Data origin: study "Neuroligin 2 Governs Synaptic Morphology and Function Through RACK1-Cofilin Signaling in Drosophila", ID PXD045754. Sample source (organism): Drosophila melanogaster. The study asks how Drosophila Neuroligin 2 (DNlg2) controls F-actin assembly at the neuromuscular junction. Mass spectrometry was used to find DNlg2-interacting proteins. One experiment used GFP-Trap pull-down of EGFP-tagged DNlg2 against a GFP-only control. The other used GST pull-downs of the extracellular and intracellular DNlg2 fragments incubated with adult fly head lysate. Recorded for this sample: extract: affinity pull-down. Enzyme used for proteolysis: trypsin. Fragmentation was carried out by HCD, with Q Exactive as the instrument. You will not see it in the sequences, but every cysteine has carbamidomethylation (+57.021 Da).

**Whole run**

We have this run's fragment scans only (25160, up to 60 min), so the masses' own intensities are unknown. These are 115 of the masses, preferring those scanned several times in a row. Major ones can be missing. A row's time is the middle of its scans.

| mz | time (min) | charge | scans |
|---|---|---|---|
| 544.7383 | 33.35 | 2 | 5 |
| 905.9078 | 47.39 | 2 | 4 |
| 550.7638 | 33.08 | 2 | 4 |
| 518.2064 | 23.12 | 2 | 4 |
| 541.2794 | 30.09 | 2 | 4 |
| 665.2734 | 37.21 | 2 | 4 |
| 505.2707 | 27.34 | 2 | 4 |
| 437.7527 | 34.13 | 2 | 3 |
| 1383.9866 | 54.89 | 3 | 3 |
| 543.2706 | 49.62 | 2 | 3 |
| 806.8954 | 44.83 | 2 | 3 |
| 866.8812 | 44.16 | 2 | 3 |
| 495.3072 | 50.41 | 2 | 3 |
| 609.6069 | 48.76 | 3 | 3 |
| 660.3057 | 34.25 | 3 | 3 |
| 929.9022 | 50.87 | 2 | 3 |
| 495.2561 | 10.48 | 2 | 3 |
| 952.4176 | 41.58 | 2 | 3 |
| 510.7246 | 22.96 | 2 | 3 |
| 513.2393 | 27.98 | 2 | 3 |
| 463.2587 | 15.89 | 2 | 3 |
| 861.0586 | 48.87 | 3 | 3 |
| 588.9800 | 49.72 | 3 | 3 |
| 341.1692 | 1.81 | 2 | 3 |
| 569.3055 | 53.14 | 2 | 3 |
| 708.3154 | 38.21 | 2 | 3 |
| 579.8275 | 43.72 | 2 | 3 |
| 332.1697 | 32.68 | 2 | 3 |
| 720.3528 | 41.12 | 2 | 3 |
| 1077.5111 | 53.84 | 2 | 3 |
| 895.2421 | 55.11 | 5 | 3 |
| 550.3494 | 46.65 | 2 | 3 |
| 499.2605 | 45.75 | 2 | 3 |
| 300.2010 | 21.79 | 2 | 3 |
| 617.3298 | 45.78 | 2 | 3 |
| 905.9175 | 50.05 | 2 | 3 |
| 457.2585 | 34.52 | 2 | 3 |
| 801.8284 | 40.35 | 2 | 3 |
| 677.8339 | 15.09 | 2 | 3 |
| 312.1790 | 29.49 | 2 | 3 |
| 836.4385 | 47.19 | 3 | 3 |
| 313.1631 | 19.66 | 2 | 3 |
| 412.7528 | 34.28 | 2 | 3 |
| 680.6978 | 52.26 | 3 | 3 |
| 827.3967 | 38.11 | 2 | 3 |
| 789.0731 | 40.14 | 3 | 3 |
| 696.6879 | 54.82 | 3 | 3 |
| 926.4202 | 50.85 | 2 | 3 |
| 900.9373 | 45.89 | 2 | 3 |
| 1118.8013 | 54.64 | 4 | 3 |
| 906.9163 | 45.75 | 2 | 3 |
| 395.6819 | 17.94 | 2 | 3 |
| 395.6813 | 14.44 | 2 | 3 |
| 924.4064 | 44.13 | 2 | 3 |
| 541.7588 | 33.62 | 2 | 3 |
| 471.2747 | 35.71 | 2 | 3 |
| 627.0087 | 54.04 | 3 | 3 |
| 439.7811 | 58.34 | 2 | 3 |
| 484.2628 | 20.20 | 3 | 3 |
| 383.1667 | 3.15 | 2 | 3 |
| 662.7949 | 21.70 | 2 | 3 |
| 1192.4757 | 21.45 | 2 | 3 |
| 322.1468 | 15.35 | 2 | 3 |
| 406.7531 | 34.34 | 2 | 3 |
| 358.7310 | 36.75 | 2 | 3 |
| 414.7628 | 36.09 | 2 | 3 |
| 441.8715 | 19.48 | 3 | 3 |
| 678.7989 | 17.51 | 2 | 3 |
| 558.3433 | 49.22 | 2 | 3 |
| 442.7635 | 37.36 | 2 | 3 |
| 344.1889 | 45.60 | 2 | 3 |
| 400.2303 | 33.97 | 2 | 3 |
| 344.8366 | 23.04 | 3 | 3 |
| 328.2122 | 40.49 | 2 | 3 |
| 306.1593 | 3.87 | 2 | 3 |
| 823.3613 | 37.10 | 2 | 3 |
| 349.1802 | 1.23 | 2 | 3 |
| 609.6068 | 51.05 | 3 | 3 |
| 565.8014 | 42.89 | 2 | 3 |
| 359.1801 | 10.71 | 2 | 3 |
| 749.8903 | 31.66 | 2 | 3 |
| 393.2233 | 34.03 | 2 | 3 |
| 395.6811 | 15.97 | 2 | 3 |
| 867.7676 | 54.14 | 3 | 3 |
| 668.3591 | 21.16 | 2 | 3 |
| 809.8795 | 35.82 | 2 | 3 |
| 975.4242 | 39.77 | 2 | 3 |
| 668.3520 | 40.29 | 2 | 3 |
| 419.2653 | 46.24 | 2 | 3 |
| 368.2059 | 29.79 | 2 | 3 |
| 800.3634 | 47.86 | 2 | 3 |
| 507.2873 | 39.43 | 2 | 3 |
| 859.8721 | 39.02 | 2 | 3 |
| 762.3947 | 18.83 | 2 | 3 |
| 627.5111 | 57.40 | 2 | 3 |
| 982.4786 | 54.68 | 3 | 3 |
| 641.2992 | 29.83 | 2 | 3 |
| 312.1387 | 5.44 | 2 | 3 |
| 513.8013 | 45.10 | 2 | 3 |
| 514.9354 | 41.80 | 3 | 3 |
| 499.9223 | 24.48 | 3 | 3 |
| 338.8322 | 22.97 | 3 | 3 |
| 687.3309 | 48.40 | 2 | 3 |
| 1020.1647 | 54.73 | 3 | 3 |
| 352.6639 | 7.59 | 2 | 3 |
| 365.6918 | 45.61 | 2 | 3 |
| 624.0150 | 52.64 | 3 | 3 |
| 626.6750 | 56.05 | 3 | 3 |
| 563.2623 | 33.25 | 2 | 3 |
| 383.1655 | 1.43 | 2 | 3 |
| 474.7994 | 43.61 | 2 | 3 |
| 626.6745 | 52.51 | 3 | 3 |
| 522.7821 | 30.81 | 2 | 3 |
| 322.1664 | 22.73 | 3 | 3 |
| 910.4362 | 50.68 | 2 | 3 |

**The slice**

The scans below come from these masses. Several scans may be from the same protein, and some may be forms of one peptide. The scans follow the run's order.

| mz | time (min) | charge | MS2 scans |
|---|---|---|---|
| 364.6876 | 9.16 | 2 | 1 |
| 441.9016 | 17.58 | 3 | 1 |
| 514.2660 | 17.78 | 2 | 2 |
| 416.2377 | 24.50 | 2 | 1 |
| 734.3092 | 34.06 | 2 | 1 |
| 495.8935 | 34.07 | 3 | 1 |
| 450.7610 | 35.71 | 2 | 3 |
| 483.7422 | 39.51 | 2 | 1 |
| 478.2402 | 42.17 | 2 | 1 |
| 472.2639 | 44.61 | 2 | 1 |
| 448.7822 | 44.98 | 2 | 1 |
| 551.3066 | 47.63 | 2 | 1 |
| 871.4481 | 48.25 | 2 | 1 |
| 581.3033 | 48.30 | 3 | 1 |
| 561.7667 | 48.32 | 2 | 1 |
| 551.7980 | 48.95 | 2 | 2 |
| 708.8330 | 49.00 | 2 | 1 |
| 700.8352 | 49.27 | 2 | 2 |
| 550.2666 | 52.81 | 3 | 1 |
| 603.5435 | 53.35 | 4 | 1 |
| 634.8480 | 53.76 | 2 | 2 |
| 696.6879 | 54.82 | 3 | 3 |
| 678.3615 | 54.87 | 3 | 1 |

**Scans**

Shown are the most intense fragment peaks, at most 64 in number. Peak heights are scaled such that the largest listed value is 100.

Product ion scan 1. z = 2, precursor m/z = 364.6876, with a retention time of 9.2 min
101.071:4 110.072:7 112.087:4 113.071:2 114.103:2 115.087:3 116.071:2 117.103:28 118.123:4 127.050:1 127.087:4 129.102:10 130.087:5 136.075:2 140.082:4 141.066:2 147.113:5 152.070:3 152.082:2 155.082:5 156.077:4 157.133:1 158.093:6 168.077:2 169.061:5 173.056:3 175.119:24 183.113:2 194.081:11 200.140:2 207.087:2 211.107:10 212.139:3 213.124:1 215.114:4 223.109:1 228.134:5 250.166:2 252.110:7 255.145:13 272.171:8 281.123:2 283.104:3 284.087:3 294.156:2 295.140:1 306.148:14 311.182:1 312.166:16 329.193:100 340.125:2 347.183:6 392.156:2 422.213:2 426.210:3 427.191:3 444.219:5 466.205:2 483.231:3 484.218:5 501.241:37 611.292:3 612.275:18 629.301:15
Peptide candidates: {"VQGDGPR": "secure"}
From: Glycogen debranching enzyme (CG9485-RB, C7LAB1)
Marked peaks:
- 101.071: immonium Q
- 112.087: immonium R-NH3
- 127.087: int(GP-CO)
- 155.082: int(GP)
- 158.093: y1-NH3
- 173.056: int(GD)
- 175.119: y1
- 200.140: a2
- 211.107: b2-NH3
- 228.134: b2
- 255.145: y2-NH3
- 272.171: y2
- 306.148: y6-H2O++
- 311.182: y3-H2O
- 312.166: y3-NH3
- 329.193: y3
- 426.210: y4-H2O
- 427.191: y4-NH3
- 444.219: y4
- 483.231: y5-H2O
- 484.218: y5-NH3
- 501.241: y5
- 611.292: y6-H2O
- 612.275: y6-NH3
- 629.301: y6

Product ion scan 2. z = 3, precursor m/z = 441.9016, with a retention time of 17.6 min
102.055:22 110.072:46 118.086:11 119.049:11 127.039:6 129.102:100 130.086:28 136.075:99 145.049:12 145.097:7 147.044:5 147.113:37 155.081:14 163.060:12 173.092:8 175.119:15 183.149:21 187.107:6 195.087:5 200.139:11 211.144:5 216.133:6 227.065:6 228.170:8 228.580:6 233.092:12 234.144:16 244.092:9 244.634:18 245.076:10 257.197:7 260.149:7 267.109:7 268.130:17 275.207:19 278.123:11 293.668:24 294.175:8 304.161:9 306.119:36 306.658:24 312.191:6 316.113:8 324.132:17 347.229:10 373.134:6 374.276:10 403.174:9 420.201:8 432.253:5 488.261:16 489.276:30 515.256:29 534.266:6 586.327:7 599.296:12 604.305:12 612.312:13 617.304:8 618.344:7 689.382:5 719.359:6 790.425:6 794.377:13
Peptide candidates: {"EGHPITAEDVKK": "secure"}
From: ATP-dependent 6-phosphofructokinase (Pfk, P52034)
Marked peaks:
- 102.055: a1
- 110.072: immonium H
- 129.102: y1-H2O
- 130.086: y1-NH3
- 147.113: y1
- 257.197: y2-H2O
- 275.207: y2
- 306.119: b3-H2O
- 312.191: int(PIT)
- 316.113: int(AED)
- 324.132: b3
- 374.276: y3
- 403.174: b4-H2O
- 534.266: b5
- 617.304: b6-H2O
- 618.344: y5
- 689.382: y6
- 790.425: y7

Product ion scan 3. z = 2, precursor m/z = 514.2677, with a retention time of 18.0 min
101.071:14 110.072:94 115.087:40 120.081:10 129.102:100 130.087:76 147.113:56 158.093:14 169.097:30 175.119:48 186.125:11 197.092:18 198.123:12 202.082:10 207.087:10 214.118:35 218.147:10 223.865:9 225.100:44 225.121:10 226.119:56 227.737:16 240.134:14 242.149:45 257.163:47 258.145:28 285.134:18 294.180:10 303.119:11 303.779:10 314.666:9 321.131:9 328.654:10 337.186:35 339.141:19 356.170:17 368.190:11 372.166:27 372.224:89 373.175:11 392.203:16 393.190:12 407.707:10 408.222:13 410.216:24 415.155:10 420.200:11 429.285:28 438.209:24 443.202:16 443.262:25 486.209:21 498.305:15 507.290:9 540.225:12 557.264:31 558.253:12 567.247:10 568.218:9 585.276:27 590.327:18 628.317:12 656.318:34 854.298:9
Peptide candidates: {"VNSHFAPQK": "secure"}
From: Glycogen debranching enzyme (CG9485-RB, C7LAB1)
Marked peaks:
- 101.071: immonium Q
- 110.072: immonium H
- 120.081: immonium F
- 129.102: y1-H2O
- 130.087: y1-NH3
- 147.113: y1
- 186.125: a2
- 197.092: b2-NH3
- 214.118: b2
- 257.163: y2-H2O
- 258.145: y2-NH3
- 321.131: int(NSH-H2O)
- 339.141: int(NSH)
- 356.170: int(HFA)
- 372.166: int(SHF)
- 372.224: y3
- 407.707: y7++
- 410.216: a4
- 420.200: b4-H2O
- 438.209: b4
- 443.202: int(SHFA)
- 443.262: y4
- 486.209: int(NSHF)
- 585.276: b5
- 590.327: y5
- 628.317: a6
- 656.318: b6

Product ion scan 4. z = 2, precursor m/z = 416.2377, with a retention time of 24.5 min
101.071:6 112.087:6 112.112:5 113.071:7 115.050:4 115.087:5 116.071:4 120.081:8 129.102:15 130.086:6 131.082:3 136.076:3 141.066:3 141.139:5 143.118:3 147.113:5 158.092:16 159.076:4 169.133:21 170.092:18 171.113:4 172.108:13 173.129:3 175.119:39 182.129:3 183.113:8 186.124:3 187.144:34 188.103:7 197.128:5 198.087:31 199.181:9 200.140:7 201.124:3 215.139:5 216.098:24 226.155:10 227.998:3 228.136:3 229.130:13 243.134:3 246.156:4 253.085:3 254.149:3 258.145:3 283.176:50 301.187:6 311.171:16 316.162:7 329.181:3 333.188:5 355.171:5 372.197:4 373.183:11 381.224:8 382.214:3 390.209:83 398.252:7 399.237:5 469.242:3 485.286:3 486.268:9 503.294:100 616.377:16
Peptide candidates: {"GGTIIGSAR": "secure"}
From: ATP-dependent 6-phosphofructokinase (Pfk, P52034)
Marked peaks:
- 112.087: immonium R-NH3
- 115.050: b2
- 131.082: int(GT-CO)
- 141.066: int(GT-H2O)
- 143.118: int(IG-CO)
- 158.092: y1-NH3
- 159.076: int(GT)
- 171.113: int(IG)
- 175.119: y1
- 187.144: int(TI-CO)
- 188.103: a3
- 197.128: int(TI-H2O)
- 198.087: b3-H2O
- 215.139: int(TI)
- 216.098: b3
- 229.130: y2-NH3
- 246.156: y2
- 258.145: int(IGS)
- 301.187: a4
- 311.171: b4-H2O
- 316.162: y3-NH3
- 329.181: b4
- 333.188: y3
- 372.197: y4-H2O
- 373.183: y4-NH3
- 390.209: y4
- 485.286: y5-H2O
- 486.268: y5-NH3
- 503.294: y5
- 616.377: y6

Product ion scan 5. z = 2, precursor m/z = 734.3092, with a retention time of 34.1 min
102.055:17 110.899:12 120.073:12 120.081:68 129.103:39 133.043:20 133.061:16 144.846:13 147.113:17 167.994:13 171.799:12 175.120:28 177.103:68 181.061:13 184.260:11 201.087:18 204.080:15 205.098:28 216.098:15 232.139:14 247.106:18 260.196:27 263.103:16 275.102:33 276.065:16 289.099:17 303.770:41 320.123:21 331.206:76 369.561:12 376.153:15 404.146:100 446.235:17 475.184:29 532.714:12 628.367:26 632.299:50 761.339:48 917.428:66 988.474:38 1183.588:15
Peptide candidates: {"GFDCAGVEGEDVGR": "secure"}
From: Phosphotransferase (Hex-C, Q7JYW9)
Marked peaks:
- 102.055: immonium E
- 120.081: immonium F
- 133.043: immonium C(cam)
- 175.120: y1
- 177.103: a2
- 205.098: b2
- 232.139: y2
- 263.103: int(FD)
- 276.065: int(DC)
- 320.123: b3
- 331.206: y3
- 446.235: y4
- 632.299: y6
- 761.339: y7
- 917.428: y9
- 988.474: y10

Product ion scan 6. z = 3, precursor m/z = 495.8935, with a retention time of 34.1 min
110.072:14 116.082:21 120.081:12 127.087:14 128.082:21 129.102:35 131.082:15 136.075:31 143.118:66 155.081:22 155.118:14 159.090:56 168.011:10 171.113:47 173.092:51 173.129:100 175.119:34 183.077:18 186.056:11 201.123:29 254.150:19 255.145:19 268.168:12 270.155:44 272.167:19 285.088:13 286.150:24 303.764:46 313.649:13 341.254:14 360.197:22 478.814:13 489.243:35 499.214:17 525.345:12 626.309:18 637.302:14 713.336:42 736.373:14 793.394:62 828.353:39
Peptide candidates: {"EALSAWDSHEQGR": "secure"}
From: Glycogen debranching enzyme (CG9485-RB, C7LAB1)
Marked peaks:
- 110.072: immonium H
- 159.090: immonium W
- 173.092: a2
- 175.119: y1
- 183.077: b2-H2O
- 313.649: y5++
- 360.197: y3
- 489.243: y4
- 499.214: b9++
- 626.309: y5
- 713.336: y6
- 828.353: y7

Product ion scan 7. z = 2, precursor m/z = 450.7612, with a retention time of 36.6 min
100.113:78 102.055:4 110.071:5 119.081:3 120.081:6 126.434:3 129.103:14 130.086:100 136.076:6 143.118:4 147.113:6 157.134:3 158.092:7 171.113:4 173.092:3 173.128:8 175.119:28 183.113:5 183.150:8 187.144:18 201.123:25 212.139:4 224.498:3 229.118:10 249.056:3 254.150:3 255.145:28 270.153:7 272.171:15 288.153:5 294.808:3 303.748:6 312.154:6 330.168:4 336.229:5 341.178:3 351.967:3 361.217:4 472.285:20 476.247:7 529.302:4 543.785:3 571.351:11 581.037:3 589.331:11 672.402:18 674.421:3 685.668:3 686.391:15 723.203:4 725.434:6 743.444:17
Peptide candidates: {"TIPLDSVR": "secure"}
From: Glycogen debranching enzyme (CG9485-RB, C7LAB1)
Marked peaks:
- 158.092: y1-NH3
- 175.119: y1
- 187.144: a2
- 361.217: y3
- 476.247: y4
- 589.331: y5
- 686.391: y6

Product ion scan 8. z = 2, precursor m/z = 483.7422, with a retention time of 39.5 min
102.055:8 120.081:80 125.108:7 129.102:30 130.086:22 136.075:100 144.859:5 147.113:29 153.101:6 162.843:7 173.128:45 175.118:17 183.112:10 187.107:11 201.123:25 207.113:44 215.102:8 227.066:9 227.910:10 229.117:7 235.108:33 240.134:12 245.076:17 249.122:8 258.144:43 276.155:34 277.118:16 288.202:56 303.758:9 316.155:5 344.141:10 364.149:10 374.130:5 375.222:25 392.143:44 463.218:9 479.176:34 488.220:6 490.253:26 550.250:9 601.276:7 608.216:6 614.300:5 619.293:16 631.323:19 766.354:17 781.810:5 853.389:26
Peptide candidates: {"ISFEDVEK": "secure"}
From: Glycogen debranching enzyme (CG9485-RB, C7LAB1)
Marked peaks:
- 102.055: immonium E
- 120.081: immonium F
- 129.102: y1-H2O
- 130.086: y1-NH3
- 147.113: y1
- 173.128: a2
- 183.112: b2-H2O
- 187.107: int(DV-CO)
- 201.123: b2
- 207.113: int(SF-CO)
- 215.102: int(DV)
- 227.066: int(ED-H2O)
- 229.117: int(VE)
- 235.108: int(SF)
- 245.076: int(ED)
- 249.122: int(FE-CO)
- 258.144: y2-H2O
- 276.155: y2
- 277.118: int(FE)
- 364.149: int(SFE)
- 375.222: y3
- 392.143: int(FED)
- 479.176: int(SFED)
- 490.253: y4
- 601.276: y5-H2O
- 619.293: y5
- 766.354: y6
- 853.389: y7

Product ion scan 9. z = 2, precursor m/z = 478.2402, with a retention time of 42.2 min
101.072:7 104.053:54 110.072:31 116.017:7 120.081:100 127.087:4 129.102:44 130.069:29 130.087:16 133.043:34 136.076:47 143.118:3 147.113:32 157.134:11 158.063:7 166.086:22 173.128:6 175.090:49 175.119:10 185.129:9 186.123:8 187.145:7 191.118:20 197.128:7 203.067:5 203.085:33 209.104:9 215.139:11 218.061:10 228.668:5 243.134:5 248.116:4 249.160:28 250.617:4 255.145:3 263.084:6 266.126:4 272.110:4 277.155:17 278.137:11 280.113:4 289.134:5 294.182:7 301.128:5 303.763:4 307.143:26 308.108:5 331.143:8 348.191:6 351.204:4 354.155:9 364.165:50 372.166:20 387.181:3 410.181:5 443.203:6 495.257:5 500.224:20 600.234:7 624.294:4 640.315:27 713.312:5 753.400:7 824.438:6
Peptide candidates: {"MAIYLGCK": "secure"}
From: ATP-dependent 6-phosphofructokinase (Pfk, P52034)
Marked peaks:
- 104.053: immonium M
- 129.102: y1-H2O
- 130.087: y1-NH3
- 133.043: immonium C(cam)
- 136.076: immonium Y
- 147.113: y1
- 175.090: a2
- 203.085: b2
- 289.134: y2-H2O
- 307.143: y2
- 331.143: int(LGC)
- 348.191: int(AIY)
- 364.165: y3
- 640.315: y5
- 753.400: y6
- 824.438: y7

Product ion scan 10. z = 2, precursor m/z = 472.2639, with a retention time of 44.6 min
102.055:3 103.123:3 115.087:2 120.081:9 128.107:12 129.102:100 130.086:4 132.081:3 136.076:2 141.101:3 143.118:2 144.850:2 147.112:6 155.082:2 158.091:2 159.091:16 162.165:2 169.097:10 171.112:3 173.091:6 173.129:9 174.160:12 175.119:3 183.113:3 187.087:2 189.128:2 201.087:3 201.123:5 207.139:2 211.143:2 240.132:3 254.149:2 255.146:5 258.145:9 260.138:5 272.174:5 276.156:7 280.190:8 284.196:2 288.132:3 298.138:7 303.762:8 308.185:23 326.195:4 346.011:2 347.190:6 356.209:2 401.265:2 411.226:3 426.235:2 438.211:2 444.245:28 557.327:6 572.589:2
Peptide candidates: {"VTWLPAEK": "probable"}
From: AP complex subunit beta (AP-1-2beta, Q24253)
Marked peaks:
- 102.055: immonium E
- 129.102: y1-H2O
- 130.086: y1-NH3
- 147.112: y1
- 159.091: immonium W
- 173.129: a2
- 183.113: b2-H2O
- 201.123: b2
- 258.145: y2-H2O
- 276.156: y2
- 298.138: int(PAE)
- 347.190: y3
- 411.226: int(LPAE)
- 426.235: y4-H2O
- 444.245: y4
- 557.327: y5

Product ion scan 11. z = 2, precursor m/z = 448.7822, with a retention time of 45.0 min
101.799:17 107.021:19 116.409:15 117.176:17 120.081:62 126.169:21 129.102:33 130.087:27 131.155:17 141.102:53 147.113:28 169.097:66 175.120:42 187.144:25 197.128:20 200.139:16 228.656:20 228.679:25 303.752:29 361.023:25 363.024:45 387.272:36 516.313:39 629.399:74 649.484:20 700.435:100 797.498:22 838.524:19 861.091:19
Peptide candidates: {"VPALEIVR": "secure"}
From: Pyrimidodiazepine synthase (se, Q9VSL3) (or a close relative)
Marked peaks:
- 175.120: y1
- 197.128: b2
- 387.272: y3
- 516.313: y4
- 629.399: y5
- 700.435: y6
- 797.498: y7

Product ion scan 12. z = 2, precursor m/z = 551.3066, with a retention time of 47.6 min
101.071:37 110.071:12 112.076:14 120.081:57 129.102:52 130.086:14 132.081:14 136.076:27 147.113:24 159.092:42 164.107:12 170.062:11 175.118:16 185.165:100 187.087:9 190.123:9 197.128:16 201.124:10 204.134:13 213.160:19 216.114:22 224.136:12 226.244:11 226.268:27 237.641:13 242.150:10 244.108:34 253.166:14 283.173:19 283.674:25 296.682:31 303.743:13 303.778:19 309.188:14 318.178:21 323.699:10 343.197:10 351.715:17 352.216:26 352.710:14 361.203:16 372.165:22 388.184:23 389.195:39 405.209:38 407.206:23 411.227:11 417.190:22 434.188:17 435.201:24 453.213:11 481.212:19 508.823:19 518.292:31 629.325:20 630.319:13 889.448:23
Peptide candidates: {"VLGWQLSNGK": "secure"}
From: Glycogen debranching enzyme (CG9485-RB, C7LAB1)
Marked peaks:
- 101.071: immonium Q
- 129.102: y1-H2O
- 130.086: y1-NH3
- 147.113: y1
- 159.092: immonium W
- 185.165: a2
- 204.134: y2
- 213.160: b2
- 318.178: y3
- 372.165: int(GWQ)
- 388.184: y4-NH3
- 405.209: y4
- 518.292: y5
- 629.325: y6-NH3
- 889.448: y8

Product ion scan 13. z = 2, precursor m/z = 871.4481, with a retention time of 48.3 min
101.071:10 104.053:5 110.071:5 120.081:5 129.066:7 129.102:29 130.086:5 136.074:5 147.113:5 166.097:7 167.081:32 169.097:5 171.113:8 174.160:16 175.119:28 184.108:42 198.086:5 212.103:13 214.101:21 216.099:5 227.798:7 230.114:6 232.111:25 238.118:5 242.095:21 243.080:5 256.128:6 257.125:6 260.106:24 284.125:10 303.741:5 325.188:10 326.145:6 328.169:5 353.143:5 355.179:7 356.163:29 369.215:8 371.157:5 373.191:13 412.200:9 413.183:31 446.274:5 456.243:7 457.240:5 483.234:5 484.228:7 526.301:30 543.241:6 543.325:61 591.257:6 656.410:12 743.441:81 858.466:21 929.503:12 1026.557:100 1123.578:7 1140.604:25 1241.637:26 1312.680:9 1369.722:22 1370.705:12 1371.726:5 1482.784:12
Peptide candidates: {"QMLGATNPADSLPGTIR": "secure"}
From: Nucleoside diphosphate kinase (awd, P08879)
Marked peaks:
- 101.071: a1
- 104.053: immonium M
- 129.066: int(GA)
- 169.097: int(PA)
- 171.113: int(LG)
- 175.119: y1
- 184.108: int(NP-CO)
- 198.086: int(TN-H2O)
- 212.103: int(NP)
- 216.099: int(TN)
- 230.114: int(GAT)
- 232.111: a2
- 238.118: int(PGT-H2O)
- 242.095: b2-H2O
- 243.080: b2-NH3
- 256.128: int(PGT)
- 260.106: b2
- 284.125: int(PAD)
- 355.179: b3-H2O
- 356.163: b3-NH3
- 369.215: int(LPGT)
- 371.157: int(PADS)
- 373.191: b3
- 412.200: b4-H2O
- 413.183: b4-NH3
- 446.274: y4
- 483.234: b5-H2O
- 484.228: b5-NH3
- 526.301: y5-NH3
- 543.325: y5
- 656.410: y6
- 743.441: y7
- 858.466: y8
- 929.503: y9
- 1026.557: y10
- 1123.578: y11-NH3
- 1140.604: y11
- 1241.637: y12
- 1312.680: y13
- 1369.722: y14
- 1482.784: y15

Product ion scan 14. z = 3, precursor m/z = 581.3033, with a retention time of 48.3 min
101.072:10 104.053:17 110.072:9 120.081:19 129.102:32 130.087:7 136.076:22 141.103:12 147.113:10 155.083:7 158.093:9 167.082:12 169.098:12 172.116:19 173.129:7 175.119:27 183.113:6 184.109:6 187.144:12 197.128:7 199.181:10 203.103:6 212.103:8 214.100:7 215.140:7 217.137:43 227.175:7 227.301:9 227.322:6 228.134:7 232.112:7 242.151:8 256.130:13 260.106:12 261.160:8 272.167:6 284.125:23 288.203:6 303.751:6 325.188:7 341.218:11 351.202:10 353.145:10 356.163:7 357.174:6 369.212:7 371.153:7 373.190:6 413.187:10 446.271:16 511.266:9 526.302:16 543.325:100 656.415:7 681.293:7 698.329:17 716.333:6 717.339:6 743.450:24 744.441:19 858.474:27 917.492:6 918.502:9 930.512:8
Same neutral mass as scan 13, at another charge and at about the same time. The peaks in common include that scan's b2, b3, y1, y4, y5, y6, y7 and y8.
Peptide candidates: {"QMLGATNPADSLPGTIR": "secure"}
From: Nucleoside diphosphate kinase (awd, P08879)
Marked peaks:
- 101.072: a1
- 104.053: immonium M
- 141.103: int(PA-CO)
- 155.083: int(PG)
- 158.093: y1-NH3
- 169.098: int(PA)
- 175.119: y1
- 184.109: int(NP-CO)
- 187.144: int(TI-CO)
- 197.128: int(TI-H2O)
- 212.103: int(NP)
- 215.140: int(TI)
- 232.112: a2
- 242.151: int(LGA)
- 256.130: int(PGT)
- 260.106: b2
- 272.167: y5++
- 284.125: int(PAD)
- 288.203: y2
- 356.163: b3-NH3
- 369.212: int(LPGT)
- 373.190: b3
- 413.187: b4-NH3
- 446.271: y4
- 526.302: y5-NH3
- 543.325: y5
- 656.415: y6
- 698.329: b7-H2O
- 716.333: b7
- 743.450: y7
- 858.474: y8

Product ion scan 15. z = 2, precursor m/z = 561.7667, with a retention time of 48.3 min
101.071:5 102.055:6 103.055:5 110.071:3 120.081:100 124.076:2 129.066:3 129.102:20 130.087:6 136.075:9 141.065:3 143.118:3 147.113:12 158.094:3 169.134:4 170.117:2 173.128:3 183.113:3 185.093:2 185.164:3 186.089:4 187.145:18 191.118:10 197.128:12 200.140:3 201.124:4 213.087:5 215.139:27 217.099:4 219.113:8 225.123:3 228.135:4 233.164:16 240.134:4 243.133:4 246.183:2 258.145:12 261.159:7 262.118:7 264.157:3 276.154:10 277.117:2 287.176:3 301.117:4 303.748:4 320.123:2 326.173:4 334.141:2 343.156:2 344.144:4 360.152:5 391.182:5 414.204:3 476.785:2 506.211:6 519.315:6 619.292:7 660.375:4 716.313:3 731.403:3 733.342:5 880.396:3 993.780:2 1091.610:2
Peptide candidates: {"ELFNLDDEK": "secure"}
From: Serine hydroxymethyltransferase (Shmt, Q9W457)
Marked peaks:
- 102.055: a1
- 120.081: immonium F
- 129.102: y1-H2O
- 130.087: y1-NH3
- 147.113: y1
- 200.140: int(NL-CO)
- 215.139: a2
- 225.123: b2-H2O
- 228.135: int(NL)
- 233.164: int(LF-CO)
- 243.133: b2
- 258.145: y2-H2O
- 261.159: int(LF)
- 262.118: int(FN)
- 276.154: y2
- 344.144: int(LDD)
- 391.182: y3
- 506.211: y4
- 619.292: y5
- 716.313: y6-NH3
- 733.342: y6
- 880.396: y7

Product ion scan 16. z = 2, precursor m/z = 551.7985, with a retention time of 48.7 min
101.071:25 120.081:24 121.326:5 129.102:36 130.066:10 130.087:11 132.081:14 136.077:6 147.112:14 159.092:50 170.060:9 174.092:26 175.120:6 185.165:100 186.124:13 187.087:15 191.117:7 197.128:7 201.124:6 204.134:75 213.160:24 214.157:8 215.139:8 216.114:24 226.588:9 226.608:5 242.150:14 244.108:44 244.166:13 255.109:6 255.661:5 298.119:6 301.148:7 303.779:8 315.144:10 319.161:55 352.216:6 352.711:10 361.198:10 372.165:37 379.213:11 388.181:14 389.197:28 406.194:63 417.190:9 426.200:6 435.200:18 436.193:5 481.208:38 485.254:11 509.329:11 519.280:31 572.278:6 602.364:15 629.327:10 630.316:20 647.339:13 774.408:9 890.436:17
Compared with scan 12, this peptide measures about 0.98 Da heavier. Recurring here: that scan's b2, y1 and y2. Moved by the same mass: scan 12's y3 to 319.161, y4 to 406.194, y5 to 519.280, y8 to 890.436.
Peptide candidates: {"VLGWQLSN[Deamidated]GK": "secure"}
From: Glycogen debranching enzyme (CG9485-RB, C7LAB1)
Marked peaks:
- 101.071: immonium Q
- 129.102: y1-H2O
- 130.087: y1-NH3
- 147.112: y1
- 159.092: immonium W
- 185.165: a2
- 186.124: y2-H2O
- 201.124: int(LS)
- 204.134: y2
- 213.160: b2
- 214.157: int(QL-CO)
- 216.114: int(GW-CO)
- 242.150: int(QL)
- 244.108: int(GW)
- 301.148: y3-H2O
- 315.144: int(WQ)
- 319.161: y3
- 372.165: int(GWQ)
- 388.181: y4-H2O
- 406.194: y4
- 485.254: int(LGWQ)
- 519.280: y5
- 629.327: y6-H2O
- 630.316: y6-NH3
- 647.339: y6
- 890.436: y8

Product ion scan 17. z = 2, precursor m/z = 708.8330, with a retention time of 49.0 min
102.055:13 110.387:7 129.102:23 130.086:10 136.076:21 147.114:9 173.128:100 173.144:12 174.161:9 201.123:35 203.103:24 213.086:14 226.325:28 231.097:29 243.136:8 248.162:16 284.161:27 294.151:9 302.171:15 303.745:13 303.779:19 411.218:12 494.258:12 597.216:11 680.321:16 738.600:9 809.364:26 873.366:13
Peptide candidates: {"SLTEIEADM[Oxidation]YTK": "secure"}
From: Glycogen debranching enzyme (CG9485-RB, C7LAB1)
Marked peaks:
- 102.055: immonium E
- 129.102: y1-H2O
- 130.086: y1-NH3
- 136.076: immonium Y
- 147.114: y1
- 173.128: a2
- 201.123: b2
- 203.103: int(TE-CO)
- 213.086: int(TE-H2O)
- 231.097: int(TE)
- 243.136: int(EI)
- 248.162: y2
- 284.161: b3-H2O
- 302.171: b3
- 411.218: y3
- 494.258: y4-CH4SO
- 680.321: y6-CH4SO
- 809.364: y7-CH4SO
- 873.366: y7

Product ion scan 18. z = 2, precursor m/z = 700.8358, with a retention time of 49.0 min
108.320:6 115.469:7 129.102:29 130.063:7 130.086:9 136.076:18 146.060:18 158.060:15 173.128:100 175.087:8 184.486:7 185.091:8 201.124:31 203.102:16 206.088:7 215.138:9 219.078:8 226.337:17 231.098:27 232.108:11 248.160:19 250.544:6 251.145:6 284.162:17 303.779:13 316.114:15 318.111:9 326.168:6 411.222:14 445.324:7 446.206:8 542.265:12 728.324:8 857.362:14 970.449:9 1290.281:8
Relative to scan 17, this peptide measures about 15.99 Da lighter. Shared peaks include that scan's b2, y2 and y3. Shifted by that mass: scan 17's y7 to 857.362.
Peptide candidates: {"SLTEIEADMYTK": "secure"}
From: Glycogen debranching enzyme (CG9485-RB, C7LAB1)
Marked peaks:
- 129.102: y1-H2O
- 130.086: y1-NH3
- 136.076: immonium Y
- 173.128: a2
- 201.124: b2
- 203.102: int(TE-CO)
- 215.138: int(LT)
- 231.098: int(TE)
- 248.160: y2
- 284.162: b3-H2O
- 316.114: int(EAD)
- 318.111: int(ADM)
- 411.222: y3
- 542.265: y4
- 728.324: y6
- 857.362: y7
- 970.449: y8

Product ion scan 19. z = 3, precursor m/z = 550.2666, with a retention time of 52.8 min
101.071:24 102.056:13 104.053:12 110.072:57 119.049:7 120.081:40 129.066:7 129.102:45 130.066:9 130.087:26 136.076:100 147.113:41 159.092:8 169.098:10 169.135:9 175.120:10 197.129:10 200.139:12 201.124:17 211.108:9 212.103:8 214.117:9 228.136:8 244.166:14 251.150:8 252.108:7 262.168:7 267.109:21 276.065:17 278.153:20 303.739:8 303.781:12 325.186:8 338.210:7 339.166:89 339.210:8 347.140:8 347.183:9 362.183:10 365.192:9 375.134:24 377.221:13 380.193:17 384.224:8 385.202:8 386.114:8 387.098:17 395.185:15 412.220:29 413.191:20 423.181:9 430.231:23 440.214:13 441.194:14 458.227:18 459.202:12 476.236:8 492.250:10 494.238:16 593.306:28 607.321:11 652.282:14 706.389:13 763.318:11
Peptide candidates: {"VNIHELYQCDVMK": "secure"}
From: Glycogen debranching enzyme (CG9485-RB, C7LAB1)
Marked peaks:
- 101.071: immonium Q
- 102.056: immonium E
- 104.053: immonium M
- 110.072: immonium H
- 129.102: y1-H2O
- 130.087: y1-NH3
- 136.076: immonium Y
- 147.113: y1
- 214.117: b2
- 278.153: y2
- 362.183: int(IHE-H2O)
- 365.192: int(NIH)
- 375.134: int(CDV)
- 377.221: y3
- 380.193: int(IHE)
- 492.250: y4
- 494.238: int(NIHE)
- 593.306: b5
- 652.282: y5
- 706.389: b6
- 763.318: y6-NH3

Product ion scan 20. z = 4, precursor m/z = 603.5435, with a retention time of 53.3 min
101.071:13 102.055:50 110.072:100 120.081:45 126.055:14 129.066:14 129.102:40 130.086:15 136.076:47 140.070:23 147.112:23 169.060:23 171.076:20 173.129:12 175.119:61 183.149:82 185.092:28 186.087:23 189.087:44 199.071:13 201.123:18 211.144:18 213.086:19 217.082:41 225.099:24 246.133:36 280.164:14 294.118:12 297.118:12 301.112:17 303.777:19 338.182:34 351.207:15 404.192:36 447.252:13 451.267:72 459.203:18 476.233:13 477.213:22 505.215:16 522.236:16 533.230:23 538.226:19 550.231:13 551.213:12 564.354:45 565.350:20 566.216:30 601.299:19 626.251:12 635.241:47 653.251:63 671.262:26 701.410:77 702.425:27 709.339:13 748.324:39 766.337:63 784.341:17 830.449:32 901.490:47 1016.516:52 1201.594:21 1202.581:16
Peptide candidates: {"ETESHSIPISEGQDAEHILYR": "secure"}
From: Glycogen debranching enzyme (CG9485-RB, C7LAB1)
Marked peaks:
- 101.071: immonium Q
- 102.055: a1
- 110.072: immonium H
- 136.076: immonium Y
- 173.129: int(SI-CO)
- 175.119: y1
- 183.149: int(IP-CO)
- 186.087: int(GQ)
- 189.087: int(ES-CO)
- 199.071: int(ES-H2O)
- 201.123: int(SI)
- 211.144: int(IP)
- 213.086: b2-H2O
- 217.082: int(ES)
- 225.099: int(SH)
- 301.112: int(GQD)
- 338.182: y2
- 351.207: y5++
- 451.267: y3
- 564.354: y4
- 566.216: b5-H2O
- 601.299: y10++
- 653.251: b6-H2O
- 671.262: b6
- 701.410: y5
- 709.339: y12++
- 766.337: b7-H2O
- 784.341: b7
- 830.449: y6
- 901.490: y7
- 1016.516: y8
- 1201.594: y10

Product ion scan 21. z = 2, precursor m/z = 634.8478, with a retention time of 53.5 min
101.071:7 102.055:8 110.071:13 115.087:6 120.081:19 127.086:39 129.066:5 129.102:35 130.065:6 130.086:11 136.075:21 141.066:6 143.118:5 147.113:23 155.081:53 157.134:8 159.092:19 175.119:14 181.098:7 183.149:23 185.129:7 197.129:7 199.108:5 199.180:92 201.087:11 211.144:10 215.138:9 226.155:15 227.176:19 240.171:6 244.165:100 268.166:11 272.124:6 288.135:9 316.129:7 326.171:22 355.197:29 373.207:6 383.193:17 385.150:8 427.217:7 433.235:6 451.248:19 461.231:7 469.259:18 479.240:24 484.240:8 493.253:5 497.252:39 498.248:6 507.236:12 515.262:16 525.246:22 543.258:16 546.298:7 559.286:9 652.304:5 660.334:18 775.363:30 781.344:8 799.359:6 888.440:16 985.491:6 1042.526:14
Peptide candidates: {"LLGPLDTWEPK": "secure"}
From: Glycogen debranching enzyme (CG9485-RB, C7LAB1)
Marked peaks:
- 102.055: immonium E
- 129.102: y1-H2O
- 130.086: y1-NH3
- 147.113: y1
- 159.092: immonium W
- 199.180: a2
- 226.155: y2-H2O
- 227.176: b2
- 244.165: y2
- 268.166: int(LGP)
- 326.171: int(PLD)
- 355.197: y3-H2O
- 373.207: y3
- 383.193: int(GPLD)
- 427.217: int(PLDT)
- 493.253: y8++
- 559.286: y4
- 660.334: y5
- 775.363: y6
- 888.440: y7
- 985.491: y8
- 1042.526: y9

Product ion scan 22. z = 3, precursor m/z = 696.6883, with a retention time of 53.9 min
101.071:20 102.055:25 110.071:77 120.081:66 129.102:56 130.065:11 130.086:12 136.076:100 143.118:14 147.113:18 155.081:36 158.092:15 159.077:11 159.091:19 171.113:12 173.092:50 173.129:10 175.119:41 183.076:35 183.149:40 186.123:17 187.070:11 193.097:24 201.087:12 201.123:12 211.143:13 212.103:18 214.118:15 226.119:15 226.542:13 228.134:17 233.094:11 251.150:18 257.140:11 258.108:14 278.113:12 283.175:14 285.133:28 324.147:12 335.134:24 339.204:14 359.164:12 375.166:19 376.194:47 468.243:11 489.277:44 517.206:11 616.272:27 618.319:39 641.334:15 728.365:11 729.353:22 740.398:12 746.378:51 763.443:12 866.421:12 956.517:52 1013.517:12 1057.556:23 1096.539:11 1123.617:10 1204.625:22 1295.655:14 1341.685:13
Peptide candidates: {"EAGYNVIHFTPIQELGGSR": "secure"}
From: Glycogen debranching enzyme (CG9485-RB, C7LAB1)
Marked peaks:
- 101.071: immonium Q
- 102.055: a1
- 110.071: immonium H
- 120.081: immonium F
- 136.076: immonium Y
- 143.118: int(LG-CO)
- 158.092: y1-NH3
- 171.113: int(LG)
- 173.092: a2
- 175.119: y1
- 183.076: b2-H2O
- 183.149: int(PI-CO)
- 186.123: int(NV-CO)
- 201.087: b2
- 211.143: int(PI)
- 214.118: int(NV)
- 228.134: int(LGG)
- 251.150: int(IH)
- 257.140: int(HF-CO)
- 258.108: b3
- 278.113: int(YN)
- 285.133: int(HF)
- 335.134: int(GYN)
- 339.204: int(PIQ)
- 359.164: y4-NH3
- 376.194: y4
- 468.243: int(PIQE)
- 489.277: y5
- 517.206: b5-H2O
- 616.272: b6-H2O
- 618.319: y6
- 728.365: y7-H2O
- 729.353: b7-H2O
- 746.378: y7
- 866.421: b8-H2O
- 956.517: y9
- 1057.556: y10
- 1204.625: y11
- 1341.685: y12

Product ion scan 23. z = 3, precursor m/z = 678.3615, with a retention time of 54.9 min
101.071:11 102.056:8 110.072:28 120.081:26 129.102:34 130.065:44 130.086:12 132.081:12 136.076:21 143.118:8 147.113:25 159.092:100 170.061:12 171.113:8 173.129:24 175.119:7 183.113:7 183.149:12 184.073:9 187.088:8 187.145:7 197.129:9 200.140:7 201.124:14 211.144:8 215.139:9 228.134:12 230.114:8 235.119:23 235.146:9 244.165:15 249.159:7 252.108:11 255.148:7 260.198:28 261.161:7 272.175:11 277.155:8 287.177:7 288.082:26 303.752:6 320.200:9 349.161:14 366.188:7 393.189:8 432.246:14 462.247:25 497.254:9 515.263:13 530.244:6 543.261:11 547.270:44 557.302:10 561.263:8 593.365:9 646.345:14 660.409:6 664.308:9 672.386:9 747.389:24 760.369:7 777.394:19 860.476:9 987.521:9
Peptide candidates: {"VTDPHNLPLWLTVN[Deamidated]GDLK": "secure"}
From: oxaloacetate tautomerase (Q1EC44)
Marked peaks:
- 110.072: immonium H
- 129.102: y1-H2O
- 130.086: y1-NH3
- 147.113: y1
- 159.092: immonium W
- 173.129: a2
- 183.113: b2-H2O
- 183.149: int(LP-CO)
- 187.145: int(LT-CO)
- 197.129: int(LT-H2O)
- 200.140: int(NL-CO)
- 201.124: b2
- 211.144: int(LP)
- 215.139: int(LT)
- 228.134: int(NL)
- 235.119: int(PH)
- 252.108: int(HN)
- 260.198: y2
- 288.082: int(N[Deamidated]GD)
- 349.161: int(PHN)
- 432.246: y4
- 462.247: int(PHNL)
- 515.263: y9-NH3++
- 530.244: y5-NH3
- 547.270: y5
- 646.345: y6
- 664.308: b6
- 672.386: int(PHNLPL)
- 747.389: y7
- 760.369: b7-NH3
- 777.394: b7
- 860.476: y8
- 987.521: b9

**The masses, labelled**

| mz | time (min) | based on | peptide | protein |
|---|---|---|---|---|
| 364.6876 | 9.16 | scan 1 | VQGDGPR | Glycogen debranching enzyme (C7LAB1) |
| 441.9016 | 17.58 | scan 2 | EGHPITAEDVKK | Pfk |
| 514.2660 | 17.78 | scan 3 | VNSHFAPQK | Glycogen debranching enzyme (C7LAB1) |
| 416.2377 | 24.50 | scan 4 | GGTIIGSAR | Pfk |
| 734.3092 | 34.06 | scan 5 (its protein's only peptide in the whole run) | GFDCAGVEGEDVGR | Hex-C (rests on one peptide) |
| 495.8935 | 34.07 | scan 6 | EALSAWDSHEQGR | Glycogen debranching enzyme (C7LAB1) |
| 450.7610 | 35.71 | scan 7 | TIPLDSVR | Glycogen debranching enzyme (C7LAB1) |
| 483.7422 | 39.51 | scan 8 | ISFEDVEK | Glycogen debranching enzyme (C7LAB1) |
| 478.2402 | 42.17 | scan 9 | MAIYLGCK | Pfk |
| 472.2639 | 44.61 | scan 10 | VTWLPAEK | AP-1-2beta |
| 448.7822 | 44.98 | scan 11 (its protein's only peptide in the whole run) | VPALEIVR | se (or a close relative) (rests on one peptide) |
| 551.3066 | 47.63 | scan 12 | VLGWQLSNGK | Glycogen debranching enzyme (C7LAB1) |
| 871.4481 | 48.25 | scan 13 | QMLGATNPADSLPGTIR | awd |
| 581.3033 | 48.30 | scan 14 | QMLGATNPADSLPGTIR | awd |
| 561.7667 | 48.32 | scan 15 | ELFNLDDEK | Shmt |
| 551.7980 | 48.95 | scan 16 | VLGWQLSN[Deamidated]GK | Glycogen debranching enzyme (C7LAB1) |
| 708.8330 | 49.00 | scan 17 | SLTEIEADM[Oxidation]YTK | Glycogen debranching enzyme (C7LAB1) |
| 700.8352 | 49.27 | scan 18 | SLTEIEADMYTK | Glycogen debranching enzyme (C7LAB1) |
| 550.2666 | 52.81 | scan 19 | VNIHELYQCDVMK | Glycogen debranching enzyme (C7LAB1) |
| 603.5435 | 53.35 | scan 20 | ETESHSIPISEGQDAEHILYR | Glycogen debranching enzyme (C7LAB1) |
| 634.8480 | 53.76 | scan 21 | LLGPLDTWEPK | Glycogen debranching enzyme (C7LAB1) |
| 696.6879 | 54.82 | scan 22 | EAGYNVIHFTPIQELGGSR | Glycogen debranching enzyme (C7LAB1) |
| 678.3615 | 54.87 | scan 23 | VTDPHNLPLWLTVN[Deamidated]GDLK | oxaloacetate tautomerase (Q1EC44) |

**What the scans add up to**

- Scans 1, 3, 6, 7, 8, 12, 16, 17, 18, 19, 20, 21 and 22: 11 peptides of Glycogen debranching enzyme (CG9485-RB, C7LAB1). These scans cover residues 105-125, 165-174, 242-249, 257-267, 273-291, 302-310, 314-321, 418-430, 537-543, 567-578 and 711-723 of its 1640 residues.
- Scans 2, 4 and 9: 3 peptides of ATP-dependent 6-phosphofructokinase (Pfk, P52034). These scans cover residues 42-49, 82-90 and 272-283 of its 788 residues.